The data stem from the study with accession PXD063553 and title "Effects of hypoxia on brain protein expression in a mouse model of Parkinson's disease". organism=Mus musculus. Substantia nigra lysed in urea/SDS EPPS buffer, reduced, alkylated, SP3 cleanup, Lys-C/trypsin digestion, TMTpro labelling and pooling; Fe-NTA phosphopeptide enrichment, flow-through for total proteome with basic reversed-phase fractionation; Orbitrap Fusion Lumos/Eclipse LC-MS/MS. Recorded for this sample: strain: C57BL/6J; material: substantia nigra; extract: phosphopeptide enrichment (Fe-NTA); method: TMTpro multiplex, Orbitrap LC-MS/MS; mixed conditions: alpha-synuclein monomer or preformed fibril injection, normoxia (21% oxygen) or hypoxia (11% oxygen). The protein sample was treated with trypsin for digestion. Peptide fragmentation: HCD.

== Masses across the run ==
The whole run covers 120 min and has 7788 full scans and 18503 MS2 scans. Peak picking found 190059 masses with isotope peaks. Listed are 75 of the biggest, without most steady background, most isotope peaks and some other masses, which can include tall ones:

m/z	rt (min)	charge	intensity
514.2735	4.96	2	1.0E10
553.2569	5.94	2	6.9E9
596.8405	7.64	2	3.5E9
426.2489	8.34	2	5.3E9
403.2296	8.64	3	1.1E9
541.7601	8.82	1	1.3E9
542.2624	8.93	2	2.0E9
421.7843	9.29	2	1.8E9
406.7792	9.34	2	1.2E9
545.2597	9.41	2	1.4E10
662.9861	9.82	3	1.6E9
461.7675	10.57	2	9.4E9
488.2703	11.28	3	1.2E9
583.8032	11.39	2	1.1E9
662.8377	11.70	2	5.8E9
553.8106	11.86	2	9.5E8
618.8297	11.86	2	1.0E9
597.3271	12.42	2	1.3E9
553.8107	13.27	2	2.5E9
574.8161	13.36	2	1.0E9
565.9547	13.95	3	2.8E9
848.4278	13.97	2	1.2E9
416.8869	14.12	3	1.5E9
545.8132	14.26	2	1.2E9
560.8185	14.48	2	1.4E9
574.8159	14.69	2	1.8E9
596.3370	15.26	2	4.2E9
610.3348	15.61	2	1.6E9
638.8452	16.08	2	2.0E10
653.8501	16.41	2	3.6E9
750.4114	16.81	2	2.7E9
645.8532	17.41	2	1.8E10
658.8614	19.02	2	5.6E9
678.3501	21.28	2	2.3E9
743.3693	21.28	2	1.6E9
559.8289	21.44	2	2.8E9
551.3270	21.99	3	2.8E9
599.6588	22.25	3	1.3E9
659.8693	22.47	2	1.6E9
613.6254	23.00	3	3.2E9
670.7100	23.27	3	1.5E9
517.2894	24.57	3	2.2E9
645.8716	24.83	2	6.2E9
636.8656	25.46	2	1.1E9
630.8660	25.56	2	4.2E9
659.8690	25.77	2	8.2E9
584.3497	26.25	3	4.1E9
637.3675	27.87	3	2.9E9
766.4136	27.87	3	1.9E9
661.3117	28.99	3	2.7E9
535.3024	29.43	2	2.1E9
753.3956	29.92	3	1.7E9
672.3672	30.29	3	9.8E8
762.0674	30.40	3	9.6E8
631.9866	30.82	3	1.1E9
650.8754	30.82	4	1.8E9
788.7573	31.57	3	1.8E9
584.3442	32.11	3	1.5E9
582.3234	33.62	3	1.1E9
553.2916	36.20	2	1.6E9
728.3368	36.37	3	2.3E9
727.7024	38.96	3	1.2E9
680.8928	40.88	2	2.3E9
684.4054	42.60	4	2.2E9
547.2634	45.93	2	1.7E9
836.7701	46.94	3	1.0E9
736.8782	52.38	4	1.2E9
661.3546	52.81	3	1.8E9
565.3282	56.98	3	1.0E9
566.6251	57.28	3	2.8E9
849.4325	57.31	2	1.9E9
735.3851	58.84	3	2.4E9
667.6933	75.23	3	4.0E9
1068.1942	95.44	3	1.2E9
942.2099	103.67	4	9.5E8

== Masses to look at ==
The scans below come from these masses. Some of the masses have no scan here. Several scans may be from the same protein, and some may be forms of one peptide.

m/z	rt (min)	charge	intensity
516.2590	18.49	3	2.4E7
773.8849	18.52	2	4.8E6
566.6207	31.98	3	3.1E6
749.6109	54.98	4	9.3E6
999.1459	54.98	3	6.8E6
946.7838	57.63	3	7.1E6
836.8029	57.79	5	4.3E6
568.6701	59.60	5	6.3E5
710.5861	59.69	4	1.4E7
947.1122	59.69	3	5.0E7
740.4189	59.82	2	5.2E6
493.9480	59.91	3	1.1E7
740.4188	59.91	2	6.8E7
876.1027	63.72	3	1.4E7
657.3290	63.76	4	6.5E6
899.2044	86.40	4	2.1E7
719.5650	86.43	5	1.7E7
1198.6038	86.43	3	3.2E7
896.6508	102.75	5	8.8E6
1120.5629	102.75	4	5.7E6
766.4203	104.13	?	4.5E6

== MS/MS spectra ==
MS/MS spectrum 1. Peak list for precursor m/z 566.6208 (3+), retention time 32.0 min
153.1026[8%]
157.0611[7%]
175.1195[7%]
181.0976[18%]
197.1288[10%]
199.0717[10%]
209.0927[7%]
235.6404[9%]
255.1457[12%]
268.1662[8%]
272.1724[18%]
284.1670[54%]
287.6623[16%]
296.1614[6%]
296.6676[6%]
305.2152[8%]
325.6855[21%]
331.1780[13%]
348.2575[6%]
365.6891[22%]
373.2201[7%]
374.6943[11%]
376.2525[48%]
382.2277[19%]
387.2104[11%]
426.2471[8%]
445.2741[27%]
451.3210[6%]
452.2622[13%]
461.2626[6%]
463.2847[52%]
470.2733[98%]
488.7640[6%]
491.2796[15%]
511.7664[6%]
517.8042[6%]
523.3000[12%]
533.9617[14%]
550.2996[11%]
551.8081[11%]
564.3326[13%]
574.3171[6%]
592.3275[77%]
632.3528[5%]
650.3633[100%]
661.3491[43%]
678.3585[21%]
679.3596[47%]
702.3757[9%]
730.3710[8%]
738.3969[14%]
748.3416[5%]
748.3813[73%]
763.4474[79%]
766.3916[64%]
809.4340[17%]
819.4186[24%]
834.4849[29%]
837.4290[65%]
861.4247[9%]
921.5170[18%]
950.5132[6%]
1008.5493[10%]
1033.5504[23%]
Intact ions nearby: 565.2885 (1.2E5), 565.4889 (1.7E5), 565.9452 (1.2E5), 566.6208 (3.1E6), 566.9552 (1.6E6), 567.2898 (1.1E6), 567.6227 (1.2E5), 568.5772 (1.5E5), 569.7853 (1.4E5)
Peak identities:
- 175.1195: y1
- 235.6404: y4^2+
- 255.1457: y2-17
- 272.1724: y2
- 284.1670: y5^2+
- 296.1614: internal PPT
- 305.2152: cleaved tag
- 325.6855: y6-98^2+
- 348.2575: a1
- 373.2201: y3
- 376.2525: b1
- 382.2277: y7-98^2+
- 445.2741: b2-18
- 452.2622: y4-18
- 461.2626: y9-98^2+
- 463.2847: b2
- 470.2733: y4
- 533.9617: precursor-98^3+
- 550.2996: y5-17
- 564.3326: a3
- 574.3171: b3-18
- 592.3275: b3
- 650.3633: y6-98
- 661.3491: b4-18
- 679.3596: b4
- 738.3969: a5
- 748.3416: y6
- 748.3813: b5-18
- 763.4474: y7-98
- 766.3916: b5
- 809.4340: a6
- 819.4186: b6-18
- 834.4849: y8-98
- 837.4290: b6
- 861.4247: y7
- 921.5170: y9-98
- 950.5132: b7
- 1008.5493: y10-98
- 1033.5504: b8-98
Putative peptide: [+304.2071]-ASESSALT[+79.9663]PPTPR
Estimated confidence: secure, 99%
Protein: MICAL-like protein 1 (Micall1, Q8BGT6)

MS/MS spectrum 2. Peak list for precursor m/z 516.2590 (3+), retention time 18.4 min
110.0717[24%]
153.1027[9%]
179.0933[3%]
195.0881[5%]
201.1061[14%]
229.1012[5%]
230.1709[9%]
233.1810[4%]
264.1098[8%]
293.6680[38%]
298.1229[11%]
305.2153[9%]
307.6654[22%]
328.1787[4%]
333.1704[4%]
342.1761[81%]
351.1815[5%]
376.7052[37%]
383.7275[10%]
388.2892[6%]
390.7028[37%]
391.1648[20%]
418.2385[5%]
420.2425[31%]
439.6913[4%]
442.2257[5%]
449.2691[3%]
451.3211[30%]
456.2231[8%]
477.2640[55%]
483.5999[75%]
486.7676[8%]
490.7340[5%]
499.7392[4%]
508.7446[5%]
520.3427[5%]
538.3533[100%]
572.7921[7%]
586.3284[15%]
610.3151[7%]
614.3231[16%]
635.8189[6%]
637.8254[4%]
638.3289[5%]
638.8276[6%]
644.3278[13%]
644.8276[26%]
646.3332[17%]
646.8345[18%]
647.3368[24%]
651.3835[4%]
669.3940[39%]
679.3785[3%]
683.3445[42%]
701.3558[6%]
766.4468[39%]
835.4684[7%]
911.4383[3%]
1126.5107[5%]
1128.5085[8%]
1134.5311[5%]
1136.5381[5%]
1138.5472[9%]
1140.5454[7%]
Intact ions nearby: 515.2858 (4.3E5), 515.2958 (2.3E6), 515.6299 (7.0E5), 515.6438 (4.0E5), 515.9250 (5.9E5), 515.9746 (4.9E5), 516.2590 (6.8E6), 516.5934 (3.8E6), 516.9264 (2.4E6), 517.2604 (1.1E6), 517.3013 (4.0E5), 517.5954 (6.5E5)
Peak identities:
- 110.0717: imm H
- 195.0881: internal GH
- 201.1061: internal PM-28
- 229.1012: internal PM
- 305.2153: cleaved tag
- 307.6654: b3^2+
- 342.1761: b4-98^2+
- 383.7275: y4^2+
- 390.7028: b5-98^2+
- 391.1648: b4^2+
- 418.2385: y5-98^2+
- 420.2425: b1
- 439.6913: b5^2+
- 449.2691: a2
- 451.3211: y1
- 456.2231: b6-98^2+
- 477.2640: b2
- 483.5999: precursor-98^3+
- 486.7676: y6-98^2+
- 499.7392: b7-98^2+
- 520.3427: y2-18
- 538.3533: y2
- 586.3284: a3
- 614.3231: b3
- 651.3835: y3-18
- 669.3940: y3
- 683.3445: b4-98
- 766.4468: y4
- 835.4684: y5-98
- 911.4383: b6-98
Putative peptide: [+304.2071]-DGHS[+79.9663]PMSK[+304.2071]
Estimated confidence: secure, 99%
Protein: Microtubule-associated protein 1A (Map1a, Q9QYR6)

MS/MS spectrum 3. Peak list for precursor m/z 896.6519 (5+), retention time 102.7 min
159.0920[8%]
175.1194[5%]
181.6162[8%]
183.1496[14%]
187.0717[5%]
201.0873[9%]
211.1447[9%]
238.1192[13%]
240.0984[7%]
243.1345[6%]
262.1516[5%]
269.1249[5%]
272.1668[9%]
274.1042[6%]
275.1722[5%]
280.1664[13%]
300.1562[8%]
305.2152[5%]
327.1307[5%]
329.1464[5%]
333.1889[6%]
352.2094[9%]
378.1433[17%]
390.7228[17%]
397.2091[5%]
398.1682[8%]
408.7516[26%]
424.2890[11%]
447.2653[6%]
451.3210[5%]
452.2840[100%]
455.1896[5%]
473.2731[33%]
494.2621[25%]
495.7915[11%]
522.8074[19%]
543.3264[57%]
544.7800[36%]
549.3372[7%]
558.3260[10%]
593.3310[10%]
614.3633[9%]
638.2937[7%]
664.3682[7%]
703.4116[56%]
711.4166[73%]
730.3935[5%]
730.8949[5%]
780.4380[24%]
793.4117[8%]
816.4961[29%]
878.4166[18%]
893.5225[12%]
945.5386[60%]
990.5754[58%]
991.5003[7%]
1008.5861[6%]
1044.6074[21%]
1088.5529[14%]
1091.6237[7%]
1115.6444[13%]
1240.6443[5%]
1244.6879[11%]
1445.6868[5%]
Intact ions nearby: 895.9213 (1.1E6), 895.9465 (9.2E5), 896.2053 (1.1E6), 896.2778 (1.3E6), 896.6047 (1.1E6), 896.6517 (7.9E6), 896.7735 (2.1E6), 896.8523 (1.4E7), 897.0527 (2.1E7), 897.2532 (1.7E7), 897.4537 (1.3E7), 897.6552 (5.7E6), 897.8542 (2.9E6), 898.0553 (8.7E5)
Peak identities:
- 159.0920: imm W
- 175.1194: y1
- 183.1496: internal PL-28
- 187.0717: internal GE
- 201.0873: internal AE
- 211.1447: internal PL
- 243.1345: internal LE
- 262.1516: y2
- 269.1249: internal PGN
- 272.1668: y5^2+
- 274.1042: internal SGE
- 300.1562: internal GLE
- 305.2152: cleaved tag
- 329.1464: internal AEQ
- 333.1889: y3
- 378.1433: internal PLS[+79.9663]
- 390.7228: y8-98^2+
- 397.2091: internal PGLE
- 398.1682: internal PGNE
- 424.2890: a1
- 447.2653: y9-98^2+
- 452.2840: b1
- 494.2621: internal PPGLE
- 495.7915: y10-98^2+
- 543.3264: y5
- 544.7800: y10^2+
- 549.3372: b2
- 593.3310: internal PPGLEV
- 614.3633: y6
- 703.4116: b4
- 711.4166: y7
- 780.4380: y8-98
- 816.4961: b5
- 878.4166: y8
- 893.5225: y9-98
- 945.5386: b6
- 990.5754: y10-98
- 991.5003: y9
- 1044.6074: b7
- 1088.5529: y10
- 1091.6237: y11-98
- 1115.6444: b8
- 1244.6879: b9
Putative peptide: [+304.2071]-FPPGLEVAEQSSGELGPGNEPAAHSLWDLTPLS[+79.9663]PAPLASR
Estimated confidence: probable, 90%
Protein: Microtubule-associated protein 1A (Map1a, Q9QYR6)

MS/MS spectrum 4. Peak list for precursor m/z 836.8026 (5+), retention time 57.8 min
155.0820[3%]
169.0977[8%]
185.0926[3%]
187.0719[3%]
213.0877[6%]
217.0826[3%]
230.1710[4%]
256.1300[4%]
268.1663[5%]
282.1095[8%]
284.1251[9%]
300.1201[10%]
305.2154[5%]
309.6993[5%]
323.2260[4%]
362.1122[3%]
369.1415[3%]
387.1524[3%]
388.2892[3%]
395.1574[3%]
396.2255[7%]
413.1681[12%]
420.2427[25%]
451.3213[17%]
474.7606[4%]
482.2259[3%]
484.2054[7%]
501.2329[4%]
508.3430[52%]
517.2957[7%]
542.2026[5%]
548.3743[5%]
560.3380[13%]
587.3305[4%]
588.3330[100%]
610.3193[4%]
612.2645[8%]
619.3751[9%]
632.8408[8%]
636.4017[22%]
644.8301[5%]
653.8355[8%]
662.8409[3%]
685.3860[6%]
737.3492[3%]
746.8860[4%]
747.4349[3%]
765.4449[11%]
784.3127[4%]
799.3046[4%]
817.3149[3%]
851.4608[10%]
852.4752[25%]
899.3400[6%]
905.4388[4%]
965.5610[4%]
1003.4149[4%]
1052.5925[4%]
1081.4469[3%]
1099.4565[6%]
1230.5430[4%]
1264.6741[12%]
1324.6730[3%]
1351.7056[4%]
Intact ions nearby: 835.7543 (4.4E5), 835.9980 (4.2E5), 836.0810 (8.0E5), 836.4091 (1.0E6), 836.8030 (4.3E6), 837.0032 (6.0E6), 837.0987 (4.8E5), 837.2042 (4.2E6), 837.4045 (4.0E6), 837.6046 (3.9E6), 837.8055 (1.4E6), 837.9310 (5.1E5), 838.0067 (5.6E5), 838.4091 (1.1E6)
Peak identities:
- 155.0820: internal PG
- 169.0977: internal PA
- 185.0926: internal SP
- 187.0719: internal GE
- 213.0877: internal PD
- 217.0826: internal SE
- 256.1300: internal SPA
- 268.1663: internal PAV
- 282.1095: internal SPD-18
- 284.1251: internal PGE
- 300.1201: internal SPD
- 305.2154: cleaved tag
- 362.1122: internal PPS[+79.9663]
- 387.1524: internal GEEA
- 396.2255: internal PAVQ
- 413.1681: internal PGEE
- 420.2427: b1
- 451.3213: y1
- 484.2054: internal PGEEA
- 508.3430: y2
- 517.2957: b2
- 560.3380: a3
- 588.3330: b3
- 612.2645: internal PGEEAQ
- 619.3751: y3-17
- 632.8408: y9^2+
- 636.4017: y3
- 685.3860: b4
- 747.4349: y4-18
- 765.4449: y4
- 851.4608: b6-98
- 852.4752: y5
- 965.5610: y6
- 1052.5925: y7
- 1264.6741: y9
- 1324.6730: b11-98
- 1351.7056: y10
Putative peptide: [+304.2071]-DPAPPS[+79.9663]PTSTSPAVQPGEEAQGDDLSPDSLSEQGK[+304.2071]
Estimated confidence: favoured, 80%
Competing matches: [+304.2071]-DPAPPSPTSTS[+79.9663]PAVQPGEEAQGDDLSPDSLSEQGK[+304.2071] (outside chance, 5%)
Positional isomers that this scan does not fully resolve.
Protein: MICAL-like protein 1 (Micall1, Q8BGT6)

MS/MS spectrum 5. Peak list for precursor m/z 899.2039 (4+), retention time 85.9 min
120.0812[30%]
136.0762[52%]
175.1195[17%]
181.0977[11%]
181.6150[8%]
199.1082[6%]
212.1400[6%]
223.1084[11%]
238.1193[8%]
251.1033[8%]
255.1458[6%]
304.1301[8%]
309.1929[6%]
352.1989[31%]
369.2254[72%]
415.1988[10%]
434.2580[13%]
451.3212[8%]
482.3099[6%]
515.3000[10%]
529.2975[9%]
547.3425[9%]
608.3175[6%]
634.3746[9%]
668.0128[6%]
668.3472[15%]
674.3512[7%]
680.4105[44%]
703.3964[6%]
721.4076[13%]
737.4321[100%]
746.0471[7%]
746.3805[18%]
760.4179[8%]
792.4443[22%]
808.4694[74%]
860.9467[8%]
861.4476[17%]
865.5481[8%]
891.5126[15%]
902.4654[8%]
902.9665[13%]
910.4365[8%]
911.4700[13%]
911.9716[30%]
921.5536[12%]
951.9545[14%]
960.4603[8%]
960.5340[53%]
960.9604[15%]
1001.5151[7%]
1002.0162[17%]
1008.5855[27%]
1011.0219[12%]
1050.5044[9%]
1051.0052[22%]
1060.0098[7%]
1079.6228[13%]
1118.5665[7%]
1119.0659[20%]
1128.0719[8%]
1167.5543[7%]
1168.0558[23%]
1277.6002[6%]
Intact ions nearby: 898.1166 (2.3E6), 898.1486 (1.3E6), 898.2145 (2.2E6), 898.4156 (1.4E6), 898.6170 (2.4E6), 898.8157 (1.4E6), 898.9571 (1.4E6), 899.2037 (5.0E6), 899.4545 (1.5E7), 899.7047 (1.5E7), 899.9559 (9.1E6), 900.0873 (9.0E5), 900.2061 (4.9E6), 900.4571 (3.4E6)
Peak identities:
- 120.0812: imm F
- 136.0762: imm Y
- 175.1195: y1
- 181.0977: internal TP-18
- 199.1082: internal TP
- 223.1084: internal SY-28
- 251.1033: internal SY
- 255.1458: y2-17
- 352.1989: y3-17
- 369.2254: y3
- 434.2580: b1
- 482.3099: y4
- 547.3425: b2
- 634.3746: b3
- 680.4105: y6
- 703.3964: b4-18
- 721.4076: b4
- 737.4321: y7
- 792.4443: b5
- 808.4694: y8
- 860.9467: b14-98^2+
- 861.4476: b14-98^2+ isotope
- 891.5126: b6
- 911.4700: b15-98^2+
- 921.5536: y9
- 951.9545: b15-17^2+
- 960.4603: b15^2+
- 960.5340: b7-98
- 960.9604: b15^2+ isotope
- 1008.5855: y10
- 1050.5044: b17-18^2+
- 1051.0052: b17-17^2+
- 1079.6228: y11
- 1167.5543: b19-18^2+
- 1168.0558: b19-17^2+
Putative peptide: [+304.2071]-ELSSAVS[+79.9663]PPNLHSDTPTFSYASLAGPTIPPR
Estimated confidence: secure, 98%
Protein: Microtubule-associated protein 1A (Map1a, Q9QYR6)

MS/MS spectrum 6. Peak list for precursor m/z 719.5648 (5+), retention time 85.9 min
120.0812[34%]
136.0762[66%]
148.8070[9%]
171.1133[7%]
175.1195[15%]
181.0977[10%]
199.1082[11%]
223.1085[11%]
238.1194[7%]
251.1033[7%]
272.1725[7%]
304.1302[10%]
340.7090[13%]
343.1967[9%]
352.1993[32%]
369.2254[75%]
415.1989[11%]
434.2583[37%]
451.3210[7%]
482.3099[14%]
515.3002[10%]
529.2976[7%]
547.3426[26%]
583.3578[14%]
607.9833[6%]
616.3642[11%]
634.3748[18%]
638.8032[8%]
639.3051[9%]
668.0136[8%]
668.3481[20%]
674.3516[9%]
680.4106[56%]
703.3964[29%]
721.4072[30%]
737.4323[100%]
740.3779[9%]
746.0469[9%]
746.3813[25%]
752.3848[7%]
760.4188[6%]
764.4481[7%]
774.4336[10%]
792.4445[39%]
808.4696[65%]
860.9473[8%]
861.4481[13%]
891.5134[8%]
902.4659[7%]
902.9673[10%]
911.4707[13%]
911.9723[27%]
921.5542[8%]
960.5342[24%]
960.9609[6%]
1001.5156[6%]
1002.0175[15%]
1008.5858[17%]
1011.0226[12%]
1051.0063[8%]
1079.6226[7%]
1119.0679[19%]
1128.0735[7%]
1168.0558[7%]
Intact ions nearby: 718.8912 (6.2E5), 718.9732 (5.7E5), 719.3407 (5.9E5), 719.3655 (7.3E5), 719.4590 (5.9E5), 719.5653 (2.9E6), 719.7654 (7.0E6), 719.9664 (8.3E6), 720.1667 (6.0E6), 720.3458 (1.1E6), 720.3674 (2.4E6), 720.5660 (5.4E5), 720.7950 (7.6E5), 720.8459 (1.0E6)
The same neutral mass as scan 5, at another charge and at about the same time. The peaks in common include scan 5's y3, y4, y6, y7, y8, y9, y10 and y11.
Peak identities:
- 120.0812: imm F
- 136.0762: imm Y
- 171.1133: internal AV
- 175.1195: y1
- 181.0977: internal TP-18
- 199.1082: internal TP
- 223.1085: internal SY-28
- 251.1033: internal SY
- 272.1725: y2
- 340.7090: y6^2+
- 343.1967: internal ASLA
- 352.1993: y3-17
- 369.2254: y3
- 434.2583: b1
- 482.3099: y4
- 547.3426: b2
- 583.3578: y5
- 616.3642: b3-18
- 634.3748: b3
- 680.4106: y6
- 703.3964: b4-18
- 721.4072: b4
- 737.4323: y7
- 764.4481: a5
- 774.4336: b5-18
- 792.4445: b5
- 808.4696: y8
- 860.9473: b14-98^2+
- 861.4481: b14-98^2+ isotope
- 891.5134: b6
- 911.4707: b15-98^2+
- 911.9723: b15-98^2+ isotope
- 921.5542: y9
- 960.5342: b7-98
- 1008.5858: y10
- 1051.0063: b17-17^2+
- 1079.6226: y11
- 1168.0558: b19-17^2+
Putative peptide: [+304.2071]-ELSSAVS[+79.9663]PPNLHSDTPTFSYASLAGPTIPPR
Estimated confidence: secure, 98%
Protein: Microtubule-associated protein 1A (Map1a, Q9QYR6)

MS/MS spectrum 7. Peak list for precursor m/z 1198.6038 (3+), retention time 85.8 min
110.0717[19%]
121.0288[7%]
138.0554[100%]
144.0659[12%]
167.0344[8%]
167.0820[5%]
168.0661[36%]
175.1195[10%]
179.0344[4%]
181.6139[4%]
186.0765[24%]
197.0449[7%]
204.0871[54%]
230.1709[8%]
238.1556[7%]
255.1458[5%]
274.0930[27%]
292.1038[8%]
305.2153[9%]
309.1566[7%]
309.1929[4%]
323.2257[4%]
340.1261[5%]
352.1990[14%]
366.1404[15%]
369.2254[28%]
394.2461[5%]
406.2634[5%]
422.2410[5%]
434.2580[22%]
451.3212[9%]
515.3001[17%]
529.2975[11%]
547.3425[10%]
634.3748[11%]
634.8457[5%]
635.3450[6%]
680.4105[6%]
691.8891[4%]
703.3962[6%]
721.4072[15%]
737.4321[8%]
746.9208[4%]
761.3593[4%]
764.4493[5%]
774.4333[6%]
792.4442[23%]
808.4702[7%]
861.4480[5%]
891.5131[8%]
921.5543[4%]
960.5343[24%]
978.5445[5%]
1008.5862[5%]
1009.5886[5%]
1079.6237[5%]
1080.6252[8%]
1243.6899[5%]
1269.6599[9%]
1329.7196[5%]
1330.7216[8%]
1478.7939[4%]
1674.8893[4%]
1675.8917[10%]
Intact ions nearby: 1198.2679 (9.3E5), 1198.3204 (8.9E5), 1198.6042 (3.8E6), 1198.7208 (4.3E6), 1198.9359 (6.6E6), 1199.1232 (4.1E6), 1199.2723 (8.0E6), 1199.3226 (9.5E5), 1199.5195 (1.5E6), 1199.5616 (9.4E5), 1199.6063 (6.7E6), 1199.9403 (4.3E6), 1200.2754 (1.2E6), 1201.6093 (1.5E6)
Same neutral mass as scan 6, in a different charge state and at about the same time. Recurring here: that scan's y1, y3, y6, y7, y8, y9, y10 and y11.
Peak identities:
- 110.0717: imm H
- 175.1195: y1
- 255.1458: y2-17
- 305.2153: cleaved tag
- 309.1566: internal PPN
- 340.1261: internal HSD
- 352.1990: y3-17
- 369.2254: y3
- 406.2634: a1
- 422.2410: internal PPNL
- 434.2580: b1
- 547.3425: b2
- 634.3748: b3
- 680.4105: y6
- 703.3962: b4-18
- 721.4072: b4
- 737.4321: y7
- 764.4493: a5
- 774.4333: b5-18
- 792.4442: b5
- 808.4702: y8
- 891.5131: b6
- 921.5543: y9
- 960.5343: b7-98
- 1008.5862: y10
- 1009.5886: y10 isotope
- 1079.6237: y11
- 1329.7196: y13
- 1674.8893: y16
Putative peptide: [+304.2071]-ELSSAVS[+79.9663]PPNLHSDTPTFSYASLAGPTIPPR
Estimated confidence: favoured, 70%
Competing matches: [+304.2071]-ELSSAVSPPNLHSDT[+79.9663]PTFSYASLAGPTIPPR (outside chance, 15%); [+304.2071]-ELSSAVSPPNLHS[+79.9663]DTPTFSYASLAGPTIPPR (outside chance, 10%)
Positional isomers that this scan does not fully resolve.
Protein: Microtubule-associated protein 1A (Map1a, Q9QYR6)

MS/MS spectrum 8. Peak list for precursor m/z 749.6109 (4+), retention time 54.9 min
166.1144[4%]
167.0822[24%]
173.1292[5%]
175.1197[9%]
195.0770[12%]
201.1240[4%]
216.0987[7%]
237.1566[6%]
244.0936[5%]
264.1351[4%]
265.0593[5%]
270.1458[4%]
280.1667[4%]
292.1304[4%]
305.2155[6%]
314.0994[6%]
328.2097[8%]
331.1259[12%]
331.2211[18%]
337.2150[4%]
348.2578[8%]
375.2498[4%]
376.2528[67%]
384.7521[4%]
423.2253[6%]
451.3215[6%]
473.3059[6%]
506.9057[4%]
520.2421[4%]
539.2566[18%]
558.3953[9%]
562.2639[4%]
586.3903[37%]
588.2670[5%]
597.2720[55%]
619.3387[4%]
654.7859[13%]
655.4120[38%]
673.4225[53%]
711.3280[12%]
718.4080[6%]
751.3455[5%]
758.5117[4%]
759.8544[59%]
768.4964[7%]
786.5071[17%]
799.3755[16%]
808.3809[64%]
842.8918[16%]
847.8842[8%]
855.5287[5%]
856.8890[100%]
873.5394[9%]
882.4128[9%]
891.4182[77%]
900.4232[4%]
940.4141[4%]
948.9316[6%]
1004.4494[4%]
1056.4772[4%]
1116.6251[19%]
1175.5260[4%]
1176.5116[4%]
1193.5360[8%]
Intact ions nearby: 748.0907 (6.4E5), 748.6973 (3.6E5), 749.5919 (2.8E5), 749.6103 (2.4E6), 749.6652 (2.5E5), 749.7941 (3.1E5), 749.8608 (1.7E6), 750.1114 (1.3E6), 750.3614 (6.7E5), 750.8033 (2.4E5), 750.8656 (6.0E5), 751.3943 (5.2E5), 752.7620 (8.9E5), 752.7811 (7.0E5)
Peak identities:
- 166.1144: y2^2+
- 173.1292: internal IS-28
- 175.1197: y1
- 201.1240: internal IS
- 216.0987: internal SQ
- 244.0936: internal QD
- 265.0593: internal PS[+79.9663]
- 305.2155: cleaved tag
- 331.1259: internal SQD
- 331.2211: y2
- 348.2578: a1
- 376.2528: b1
- 423.2253: internal PPLN[+0.9840]
- 473.3059: b2
- 506.9057: y14^3+
- 539.2566: y15^3+
- 558.3953: a3
- 586.3903: b3
- 588.2670: y11-18^2+
- 597.2720: y11^2+
- 654.7859: y12^2+
- 655.4120: b4-18
- 673.4225: b4
- 711.3280: y13^2+
- 751.3455: y14-17^2+
- 758.5117: a5
- 759.8544: y14^2+
- 768.4964: b5-18
- 786.5071: b5
- 799.3755: y15-18^2+
- 808.3809: y15^2+
- 842.8918: y16-98^2+
- 855.5287: b6-18
- 873.5394: b6
- 891.4182: y17-98^2+
- 940.4141: y17^2+
- 948.9316: y18-98^2+
- 1056.4772: y20-98^2+
- 1116.6251: b8
- 1175.5260: y11-18
- 1176.5116: y11-17
- 1193.5360: y11
Putative peptide: [+304.2071]-APISLSQDPS[+79.9663]PPLN[+0.9840]GSTTSC[+57.0215]GPDRR
Estimated confidence: probable, 90%
Protein: Microtubule-associated protein 1A (Map1a, Q9QYR6)

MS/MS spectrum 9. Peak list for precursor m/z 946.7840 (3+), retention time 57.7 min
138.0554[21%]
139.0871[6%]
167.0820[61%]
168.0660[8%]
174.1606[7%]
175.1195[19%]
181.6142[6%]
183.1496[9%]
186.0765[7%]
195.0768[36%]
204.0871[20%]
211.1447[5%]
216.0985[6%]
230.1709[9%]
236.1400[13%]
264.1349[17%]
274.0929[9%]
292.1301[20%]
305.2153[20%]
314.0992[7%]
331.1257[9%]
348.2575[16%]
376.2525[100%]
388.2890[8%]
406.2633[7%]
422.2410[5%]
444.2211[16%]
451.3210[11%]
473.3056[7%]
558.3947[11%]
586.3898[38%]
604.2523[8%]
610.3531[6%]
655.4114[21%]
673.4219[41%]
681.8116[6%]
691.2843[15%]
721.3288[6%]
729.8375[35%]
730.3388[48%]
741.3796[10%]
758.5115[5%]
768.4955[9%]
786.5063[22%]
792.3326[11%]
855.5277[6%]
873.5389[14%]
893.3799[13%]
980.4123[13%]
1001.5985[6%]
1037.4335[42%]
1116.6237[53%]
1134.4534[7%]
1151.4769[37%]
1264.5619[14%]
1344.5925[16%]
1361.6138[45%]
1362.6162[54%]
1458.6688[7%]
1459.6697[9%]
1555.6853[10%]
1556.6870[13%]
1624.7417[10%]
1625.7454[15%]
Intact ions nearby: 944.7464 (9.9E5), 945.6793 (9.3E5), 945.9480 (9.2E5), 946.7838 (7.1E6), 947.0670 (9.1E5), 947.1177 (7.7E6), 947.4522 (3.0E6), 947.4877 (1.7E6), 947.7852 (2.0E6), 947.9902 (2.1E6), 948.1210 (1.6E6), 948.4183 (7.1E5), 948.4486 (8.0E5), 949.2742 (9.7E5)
Against scan 8, this peptide measures about 157.08 Da lighter. Recurring here: that scan's b1, b2, b3, b4, b5, b6, b8 and y1. Moved by the same mass, divided by the ion's charge: that scan's y15^2+ to 729.8375 (y14^2+ here).
Peak identities:
- 175.1195: y1
- 183.1496: internal PI-28
- 211.1447: internal PI
- 216.0985: internal SQ
- 305.2153: cleaved tag
- 331.1257: internal SQD
- 348.2575: a1
- 376.2525: b1
- 422.2410: internal PPLN
- 444.2211: y4
- 473.3056: b2
- 558.3947: a3
- 586.3898: b3
- 604.2523: y5
- 655.4114: b4-18
- 673.4219: b4
- 691.2843: y6
- 721.3288: y14-17^2+
- 729.8375: y14^2+
- 730.3388: y14^2+ isotope
- 758.5115: a5
- 768.4955: b5-18
- 786.5063: b5
- 792.3326: y7
- 855.5277: b6-18
- 873.5389: b6
- 893.3799: y8
- 980.4123: y9
- 1001.5985: b7
- 1037.4335: y10
- 1116.6237: b8
- 1134.4534: y11-17
- 1151.4769: y11
- 1264.5619: y12
- 1344.5925: y13-17
- 1361.6138: y13
- 1362.6162: y13 isotope
- 1458.6688: y14
- 1459.6697: y14 isotope
- 1624.7417: y16-98
- 1625.7454: y16-98 isotope
Putative peptide: [+304.2071]-APISLSQDPS[+79.9663]PPLNGSTTSC[+57.0215]GPDR
Estimated confidence: secure, 99%
Protein: Microtubule-associated protein 1A (Map1a, Q9QYR6)

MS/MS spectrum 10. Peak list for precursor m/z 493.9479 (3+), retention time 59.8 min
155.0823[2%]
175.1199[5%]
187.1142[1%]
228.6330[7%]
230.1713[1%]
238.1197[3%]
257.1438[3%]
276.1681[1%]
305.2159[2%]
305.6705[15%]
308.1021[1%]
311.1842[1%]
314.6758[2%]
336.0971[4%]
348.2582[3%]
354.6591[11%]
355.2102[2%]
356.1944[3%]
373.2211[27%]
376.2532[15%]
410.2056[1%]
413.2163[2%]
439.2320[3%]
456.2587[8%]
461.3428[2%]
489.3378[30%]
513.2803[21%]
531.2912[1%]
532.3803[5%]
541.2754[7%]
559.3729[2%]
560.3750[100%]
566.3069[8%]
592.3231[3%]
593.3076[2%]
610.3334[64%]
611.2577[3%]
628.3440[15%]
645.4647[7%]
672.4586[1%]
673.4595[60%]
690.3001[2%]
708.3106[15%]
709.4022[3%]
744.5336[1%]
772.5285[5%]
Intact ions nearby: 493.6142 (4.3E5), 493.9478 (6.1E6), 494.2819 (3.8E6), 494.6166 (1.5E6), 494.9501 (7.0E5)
Peak identities:
- 155.0823: internal PG
- 175.1199: y1
- 187.1142: y3^2+
- 228.6330: y4-98^2+
- 257.1438: y5-98^2+
- 276.1681: y2
- 305.2159: cleaved tag
- 305.6705: y6-98^2+
- 336.0971: internal PGT[+79.9663]
- 348.2582: a1
- 354.6591: y6^2+
- 355.2102: y3-18
- 356.1944: y3-17
- 373.2211: y3
- 376.2532: b1
- 456.2587: y4-98
- 461.3428: a2
- 489.3378: b2
- 513.2803: y5-98
- 532.3803: a3
- 560.3750: b3
- 610.3334: y6-98
- 611.2577: y5
- 645.4647: a4
- 673.4595: b4
- 690.3001: y6-18
- 708.3106: y6
- 709.4022: y7-98
- 744.5336: a5
- 772.5285: b5
Putative peptide: [+304.2071]-ALALVPGT[+79.9663]PTR
Estimated confidence: secure, 99%
Protein: Microtubule-associated protein 1A (Map1a, Q9QYR6)

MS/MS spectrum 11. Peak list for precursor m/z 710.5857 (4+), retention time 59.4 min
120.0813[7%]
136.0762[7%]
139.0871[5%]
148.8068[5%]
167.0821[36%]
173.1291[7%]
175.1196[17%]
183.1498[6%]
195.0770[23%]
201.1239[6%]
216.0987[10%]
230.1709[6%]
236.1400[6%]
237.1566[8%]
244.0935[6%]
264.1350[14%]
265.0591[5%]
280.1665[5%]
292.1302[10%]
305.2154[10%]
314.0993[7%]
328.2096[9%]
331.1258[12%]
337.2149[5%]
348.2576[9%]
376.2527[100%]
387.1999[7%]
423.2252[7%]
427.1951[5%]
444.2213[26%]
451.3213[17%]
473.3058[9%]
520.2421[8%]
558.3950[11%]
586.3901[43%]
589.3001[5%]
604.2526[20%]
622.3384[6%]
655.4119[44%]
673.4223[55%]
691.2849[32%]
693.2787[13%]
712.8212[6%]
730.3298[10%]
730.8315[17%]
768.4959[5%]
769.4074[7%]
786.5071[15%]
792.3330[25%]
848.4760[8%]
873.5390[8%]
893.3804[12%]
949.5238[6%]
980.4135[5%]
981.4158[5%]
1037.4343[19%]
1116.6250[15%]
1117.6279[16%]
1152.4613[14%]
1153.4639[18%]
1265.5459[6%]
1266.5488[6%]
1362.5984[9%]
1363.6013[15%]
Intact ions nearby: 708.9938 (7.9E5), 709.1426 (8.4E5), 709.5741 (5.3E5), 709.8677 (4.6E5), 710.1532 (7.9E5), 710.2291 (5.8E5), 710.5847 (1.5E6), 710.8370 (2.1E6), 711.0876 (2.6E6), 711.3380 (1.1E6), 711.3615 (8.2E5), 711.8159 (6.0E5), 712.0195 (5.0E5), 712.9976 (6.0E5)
Relative to scan 9, this peptide measures about 0.98 Da heavier. Recurring here: that scan's y1, y4, y5, y6, y7, y8, y9 and y10. Moved by the same mass, divided by the ion's charge: that scan's y11 to 1152.4613, y12 to 1265.5459, y13 to 1362.5984, y14^2+ to 730.3298.
Peak identities:
- 173.1291: internal IS-28
- 175.1196: y1
- 201.1239: internal IS
- 216.0987: internal SQ
- 244.0935: internal QD
- 265.0591: internal PS[+79.9663]
- 305.2154: cleaved tag
- 331.1258: internal SQD
- 348.2576: a1
- 376.2527: b1
- 387.1999: y3
- 423.2252: internal PPLN[+0.9840]
- 427.1951: y4-17
- 444.2213: y4
- 473.3058: b2
- 558.3950: a3
- 586.3901: b3
- 604.2526: y5
- 655.4119: b4-18
- 673.4223: b4
- 691.2849: y6
- 730.3298: y14^2+
- 730.8315: y14^2+ isotope
- 768.4959: b5-18
- 786.5071: b5
- 792.3330: y7
- 873.5390: b6
- 893.3804: y8
- 980.4135: y9
- 981.4158: y9 isotope
- 1037.4343: y10
- 1116.6250: b8
- 1117.6279: b8 isotope
- 1152.4613: y11
- 1153.4639: y11 isotope
- 1265.5459: y12
- 1266.5488: y12 isotope
- 1362.5984: y13
- 1363.6013: y13 isotope
Putative peptide: [+304.2071]-APISLSQDPS[+79.9663]PPLN[+0.9840]GSTTSC[+57.0215]GPDR
Estimated confidence: probable, 90%
Protein: Microtubule-associated protein 1A (Map1a, Q9QYR6)

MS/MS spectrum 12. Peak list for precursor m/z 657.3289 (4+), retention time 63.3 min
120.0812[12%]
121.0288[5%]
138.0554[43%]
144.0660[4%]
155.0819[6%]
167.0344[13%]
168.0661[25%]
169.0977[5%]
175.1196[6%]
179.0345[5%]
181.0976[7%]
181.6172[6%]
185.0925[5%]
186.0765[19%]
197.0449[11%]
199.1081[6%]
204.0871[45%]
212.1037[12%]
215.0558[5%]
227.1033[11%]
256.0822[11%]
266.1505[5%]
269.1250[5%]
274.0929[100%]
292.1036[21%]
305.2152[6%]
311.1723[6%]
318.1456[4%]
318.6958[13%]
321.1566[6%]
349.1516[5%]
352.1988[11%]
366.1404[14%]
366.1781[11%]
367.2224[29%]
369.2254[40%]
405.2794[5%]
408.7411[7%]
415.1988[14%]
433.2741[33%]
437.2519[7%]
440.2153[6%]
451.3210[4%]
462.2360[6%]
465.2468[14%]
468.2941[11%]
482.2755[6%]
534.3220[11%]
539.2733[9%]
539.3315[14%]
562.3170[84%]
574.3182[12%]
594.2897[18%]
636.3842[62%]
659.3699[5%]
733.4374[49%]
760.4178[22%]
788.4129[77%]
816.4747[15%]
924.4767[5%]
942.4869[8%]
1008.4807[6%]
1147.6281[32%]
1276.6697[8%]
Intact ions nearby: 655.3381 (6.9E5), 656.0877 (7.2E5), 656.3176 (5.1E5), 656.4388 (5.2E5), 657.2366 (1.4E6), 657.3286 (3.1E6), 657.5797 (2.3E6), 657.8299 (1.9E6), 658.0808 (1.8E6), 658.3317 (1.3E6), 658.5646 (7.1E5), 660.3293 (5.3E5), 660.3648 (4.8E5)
Peak identities:
- 120.0812: imm F
- 155.0819: internal PG
- 169.0977: internal PA
- 175.1196: y1
- 185.0925: internal PS
- 199.1081: internal EP-28
- 212.1037: internal PN
- 227.1033: internal EP
- 266.1505: internal PPA
- 269.1250: internal GPN
- 305.2152: cleaved tag
- 311.1723: internal PNV
- 318.6958: y6^2+
- 352.1988: y3-17
- 366.1781: internal PGPN
- 367.2224: y7^2+
- 369.2254: y3
- 405.2794: a1
- 408.7411: y8-98^2+
- 433.2741: b1
- 440.2153: internal PNVE
- 465.2468: internal PGPNV
- 468.2941: y4
- 482.2755: y9-98^2+
- 534.3220: a2
- 539.3315: y5
- 562.3170: b2
- 574.3182: y11-98^2+
- 594.2897: internal PGPNVE
- 636.3842: y6
- 659.3699: b3
- 733.4374: y7
- 760.4178: a4
- 788.4129: b4
- 816.4747: y8-98
- 924.4767: b6-18
- 942.4869: b6
- 1147.6281: y11-98
- 1276.6697: y12-98
Putative peptide: [+304.2071]-QEPEPGPNVEPSFT[+79.9663]PPAVPPR
Estimated confidence: secure, 99%
Protein: Microtubule-associated protein 1A (Map1a, Q9QYR6)

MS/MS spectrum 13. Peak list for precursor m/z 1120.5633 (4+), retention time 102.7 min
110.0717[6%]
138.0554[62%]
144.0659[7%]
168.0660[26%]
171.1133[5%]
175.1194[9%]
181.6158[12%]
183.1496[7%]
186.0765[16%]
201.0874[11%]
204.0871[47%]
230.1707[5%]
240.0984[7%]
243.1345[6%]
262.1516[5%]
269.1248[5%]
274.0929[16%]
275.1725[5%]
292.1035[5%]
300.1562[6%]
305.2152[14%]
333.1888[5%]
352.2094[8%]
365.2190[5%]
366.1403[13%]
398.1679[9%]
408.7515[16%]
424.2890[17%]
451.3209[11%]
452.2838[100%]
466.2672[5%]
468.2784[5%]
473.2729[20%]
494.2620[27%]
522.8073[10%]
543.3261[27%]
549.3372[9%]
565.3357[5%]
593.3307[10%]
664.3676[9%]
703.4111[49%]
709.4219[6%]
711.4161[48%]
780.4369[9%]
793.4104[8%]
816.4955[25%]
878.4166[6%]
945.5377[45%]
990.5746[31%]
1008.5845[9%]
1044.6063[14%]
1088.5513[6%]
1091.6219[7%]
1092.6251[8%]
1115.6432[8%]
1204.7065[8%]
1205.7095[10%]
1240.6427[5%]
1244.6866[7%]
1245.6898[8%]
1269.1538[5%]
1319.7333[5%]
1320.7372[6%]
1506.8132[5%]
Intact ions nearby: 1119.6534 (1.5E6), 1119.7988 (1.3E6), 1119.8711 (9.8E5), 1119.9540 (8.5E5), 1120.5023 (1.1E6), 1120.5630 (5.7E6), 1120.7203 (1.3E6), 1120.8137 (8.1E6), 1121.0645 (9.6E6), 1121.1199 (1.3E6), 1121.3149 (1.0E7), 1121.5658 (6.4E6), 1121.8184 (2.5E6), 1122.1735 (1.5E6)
Same neutral mass as scan 3, in a different charge state and at about the same time. Recurring here: scan 3's b9, y1, y2, y3, y5, y7, y8 and y10.
Peak identities:
- 110.0717: imm H
- 171.1133: internal GL
- 175.1194: y1
- 201.0874: internal AE
- 243.1345: internal LE
- 262.1516: y2
- 269.1248: internal PGN
- 300.1562: internal GLE
- 305.2152: cleaved tag
- 333.1888: y3
- 365.2190: internal PPGL
- 398.1679: internal PGNE
- 424.2890: a1
- 452.2838: b1
- 494.2620: internal PPGLE
- 543.3261: y5
- 549.3372: b2
- 593.3307: internal PPGLEV
- 703.4111: b4
- 711.4161: y7
- 780.4369: y8-98
- 816.4955: b5
- 878.4166: y8
- 945.5377: b6
- 990.5746: y10-98
- 1044.6063: b7
- 1088.5513: y10
- 1091.6219: y11-98
- 1092.6251: y11-98 isotope
- 1115.6432: b8
- 1204.7065: y12-98
- 1205.7095: y12-98 isotope
- 1244.6866: b9
- 1245.6898: b9 isotope
- 1319.7333: y13-98
- 1320.7372: y13-98 isotope
Putative peptide: [+304.2071]-FPPGLEVAEQSSGELGPGNEPAAHSLWDLTPLS[+79.9663]PAPLASR
Estimated confidence: probable, 90%
Protein: Microtubule-associated protein 1A (Map1a, Q9QYR6)

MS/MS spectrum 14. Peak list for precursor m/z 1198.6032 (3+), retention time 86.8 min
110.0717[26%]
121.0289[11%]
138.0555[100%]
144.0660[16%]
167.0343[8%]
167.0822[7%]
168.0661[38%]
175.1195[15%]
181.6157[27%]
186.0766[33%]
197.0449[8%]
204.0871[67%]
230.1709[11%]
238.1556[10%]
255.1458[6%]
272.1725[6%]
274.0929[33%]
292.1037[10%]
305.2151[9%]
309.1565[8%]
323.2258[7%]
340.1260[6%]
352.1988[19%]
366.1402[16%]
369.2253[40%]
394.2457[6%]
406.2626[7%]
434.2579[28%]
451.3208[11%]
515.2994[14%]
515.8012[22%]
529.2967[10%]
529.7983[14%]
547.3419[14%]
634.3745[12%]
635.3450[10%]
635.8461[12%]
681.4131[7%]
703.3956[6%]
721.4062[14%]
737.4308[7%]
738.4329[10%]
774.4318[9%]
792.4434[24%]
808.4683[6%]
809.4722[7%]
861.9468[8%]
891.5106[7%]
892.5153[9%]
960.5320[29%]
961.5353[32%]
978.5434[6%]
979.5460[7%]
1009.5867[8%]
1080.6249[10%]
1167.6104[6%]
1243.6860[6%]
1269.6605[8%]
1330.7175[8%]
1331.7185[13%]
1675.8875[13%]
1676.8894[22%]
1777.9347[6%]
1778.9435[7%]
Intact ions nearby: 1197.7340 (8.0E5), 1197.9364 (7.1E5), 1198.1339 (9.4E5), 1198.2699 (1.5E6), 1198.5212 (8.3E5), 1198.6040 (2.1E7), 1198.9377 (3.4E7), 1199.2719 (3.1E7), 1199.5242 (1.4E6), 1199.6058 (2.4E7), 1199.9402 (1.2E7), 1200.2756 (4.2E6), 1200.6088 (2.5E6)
Peak identities:
- 110.0717: imm H
- 175.1195: y1
- 255.1458: y2-17
- 272.1725: y2
- 305.2151: cleaved tag
- 309.1565: internal PPN
- 340.1260: internal HSD
- 352.1988: y3-17
- 369.2253: y3
- 406.2626: a1
- 434.2579: b1
- 547.3419: b2
- 634.3745: b3
- 703.3956: b4-18
- 721.4062: b4
- 737.4308: y7
- 774.4318: b5-18
- 792.4434: b5
- 808.4683: y8
- 891.5106: b6
- 960.5320: b7-18
- 961.5353: b7-18 isotope
- 978.5434: b7
- 979.5460: b7 isotope
- 1269.6605: b10-17
Putative peptide: [+304.2071]-ELSSAVSPPNLHSDTPTFSY[+79.9663]ASLAGPTIPPR
Estimated confidence: outside chance, 20%
Competing matches: [+304.2071]-ELSSAVS[+79.9663]PPNLHSDTPTFSYASLAGPTIPPR (outside chance, 15%); [+304.2071]-ELSSAVSPPNLHS[+79.9663]DTPTFSYASLAGPTIPPR (outside chance, 15%); [+304.2071]-ELSSAVSPPNLHSDT[+79.9663]PTFSYASLAGPTIPPR (outside chance, 15%)
Positional isomers that this scan does not fully resolve.
Protein: Microtubule-associated protein 1A (Map1a, Q9QYR6), if the peptide is right

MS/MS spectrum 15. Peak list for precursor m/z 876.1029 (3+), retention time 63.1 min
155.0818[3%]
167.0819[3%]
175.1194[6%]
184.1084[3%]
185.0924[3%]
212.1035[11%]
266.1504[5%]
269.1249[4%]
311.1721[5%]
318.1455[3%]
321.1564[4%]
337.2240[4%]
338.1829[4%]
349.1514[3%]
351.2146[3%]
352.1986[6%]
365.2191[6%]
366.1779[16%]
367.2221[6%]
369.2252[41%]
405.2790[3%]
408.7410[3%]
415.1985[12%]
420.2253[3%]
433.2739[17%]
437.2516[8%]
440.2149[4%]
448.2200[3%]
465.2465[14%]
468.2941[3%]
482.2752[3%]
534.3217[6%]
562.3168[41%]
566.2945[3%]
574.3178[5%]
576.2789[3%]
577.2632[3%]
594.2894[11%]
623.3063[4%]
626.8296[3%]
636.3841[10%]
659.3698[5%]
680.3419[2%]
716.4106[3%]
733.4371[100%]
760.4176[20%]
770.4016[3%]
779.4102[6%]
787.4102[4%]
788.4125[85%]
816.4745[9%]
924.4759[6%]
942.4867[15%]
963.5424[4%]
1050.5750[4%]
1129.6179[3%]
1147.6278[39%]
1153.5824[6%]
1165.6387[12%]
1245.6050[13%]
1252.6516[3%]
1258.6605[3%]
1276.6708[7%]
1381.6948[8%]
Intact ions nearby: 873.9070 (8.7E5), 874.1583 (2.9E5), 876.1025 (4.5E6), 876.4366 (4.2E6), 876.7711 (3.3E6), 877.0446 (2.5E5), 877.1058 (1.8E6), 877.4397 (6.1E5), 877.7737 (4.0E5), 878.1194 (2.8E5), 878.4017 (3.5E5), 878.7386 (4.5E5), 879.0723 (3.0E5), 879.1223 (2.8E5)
The same neutral mass as scan 12, at another charge and at about the same time. The peaks in common include that scan's b4, b6, y1, y3, y4, y6, y7 and y7^2+.
Peak identities:
- 155.0818: internal PG
- 167.0819: internal PS-18
- 175.1194: y1
- 184.1084: internal PN-28
- 185.0924: internal PS
- 212.1035: internal PN
- 266.1504: internal PPA
- 269.1249: internal GPN
- 311.1721: internal PNV
- 351.2146: y3-18
- 352.1986: y3-17
- 365.2191: internal PPAV
- 366.1779: internal PGPN
- 367.2221: y7^2+
- 369.2252: y3
- 405.2790: a1
- 408.7410: y8-98^2+
- 433.2739: b1
- 440.2149: internal PNVE
- 465.2465: internal PGPNV
- 468.2941: y4
- 482.2752: y9-98^2+
- 534.3217: a2
- 562.3168: b2
- 574.3178: y11-98^2+
- 594.2894: internal PGPNVE
- 623.3063: y11^2+
- 636.3841: y6
- 659.3698: b3
- 716.4106: y7-17
- 733.4371: y7
- 760.4176: a4
- 770.4016: b4-18
- 788.4125: b4
- 816.4745: y8-98
- 924.4759: b6-18
- 942.4867: b6
- 963.5424: y9-98
- 1050.5750: y10-98
- 1147.6278: y11-98
- 1153.5824: b8
- 1245.6050: y11
- 1252.6516: b9
- 1276.6708: y12-98
- 1381.6948: b10
Putative peptide: [+304.2071]-QEPEPGPNVEPSFT[+79.9663]PPAVPPR
Estimated confidence: secure, 98%
Protein: Microtubule-associated protein 1A (Map1a, Q9QYR6)

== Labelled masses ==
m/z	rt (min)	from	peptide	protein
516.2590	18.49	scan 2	[+304.2071]-DGHS[+79.9663]PMSK[+304.2071]	Map1a
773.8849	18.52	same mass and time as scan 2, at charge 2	[+304.2071]-DGHS[+79.9663]PMSK[+304.2071]	Map1a
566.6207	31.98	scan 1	[+304.2071]-ASESSALT[+79.9663]PPTPR	Micall1
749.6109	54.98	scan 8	[+304.2071]-APISLSQDPS[+79.9663]PPLN[+0.9840]GSTTSC[+57.0215]GPDRR	Map1a
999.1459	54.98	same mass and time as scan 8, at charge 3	[+304.2071]-APISLSQDPS[+79.9663]PPLN[+0.9840]GSTTSC[+57.0215]GPDRR	Map1a
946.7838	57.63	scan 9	[+304.2071]-APISLSQDPS[+79.9663]PPLNGSTTSC[+57.0215]GPDR	Map1a
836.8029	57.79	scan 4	[+304.2071]-DPAPPS[+79.9663]PTSTSPAVQPGEEAQGDDLSPDSLSEQGK[+304.2071] (site uncertain)	Micall1
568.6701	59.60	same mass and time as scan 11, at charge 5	[+304.2071]-APISLSQDPS[+79.9663]PPLN[+0.9840]GSTTSC[+57.0215]GPDR	Map1a
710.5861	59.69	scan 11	[+304.2071]-APISLSQDPS[+79.9663]PPLN[+0.9840]GSTTSC[+57.0215]GPDR	Map1a
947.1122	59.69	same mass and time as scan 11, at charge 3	[+304.2071]-APISLSQDPS[+79.9663]PPLN[+0.9840]GSTTSC[+57.0215]GPDR	Map1a
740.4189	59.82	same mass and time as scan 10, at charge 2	[+304.2071]-ALALVPGT[+79.9663]PTR	Map1a
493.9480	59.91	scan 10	[+304.2071]-ALALVPGT[+79.9663]PTR	Map1a
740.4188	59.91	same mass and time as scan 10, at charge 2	[+304.2071]-ALALVPGT[+79.9663]PTR	Map1a
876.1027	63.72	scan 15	[+304.2071]-QEPEPGPNVEPSFT[+79.9663]PPAVPPR	Map1a
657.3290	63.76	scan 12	[+304.2071]-QEPEPGPNVEPSFT[+79.9663]PPAVPPR	Map1a
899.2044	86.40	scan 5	[+304.2071]-ELSSAVS[+79.9663]PPNLHSDTPTFSYASLAGPTIPPR	Map1a
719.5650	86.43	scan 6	[+304.2071]-ELSSAVS[+79.9663]PPNLHSDTPTFSYASLAGPTIPPR	Map1a
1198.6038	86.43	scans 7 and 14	[+304.2071]-ELSSAVS[+79.9663]PPNLHSDTPTFSYASLAGPTIPPR (site uncertain)	Map1a
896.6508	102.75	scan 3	[+304.2071]-FPPGLEVAEQSSGELGPGNEPAAHSLWDLTPLS[+79.9663]PAPLASR	Map1a
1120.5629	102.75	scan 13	[+304.2071]-FPPGLEVAEQSSGELGPGNEPAAHSLWDLTPLS[+79.9663]PAPLASR	Map1a
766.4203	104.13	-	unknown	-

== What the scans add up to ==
- Scans 1 and 4: 2 peptides of MICAL-like protein 1 (Micall1, Q8BGT6). These scans cover residues 123-157 and 304-316 of its 870 residues.
- Scans 2, 3, 5, 6, 7, 8, 9, 10, 11, 12, 13 and 15: 7 peptides of Microtubule-associated protein 1A (Map1a, Q9QYR6). These scans cover residues 1987-2063, 2175-2185, 2249-2288 and 2634-2641 of its 2776 residues. Scan 14 may belong here too.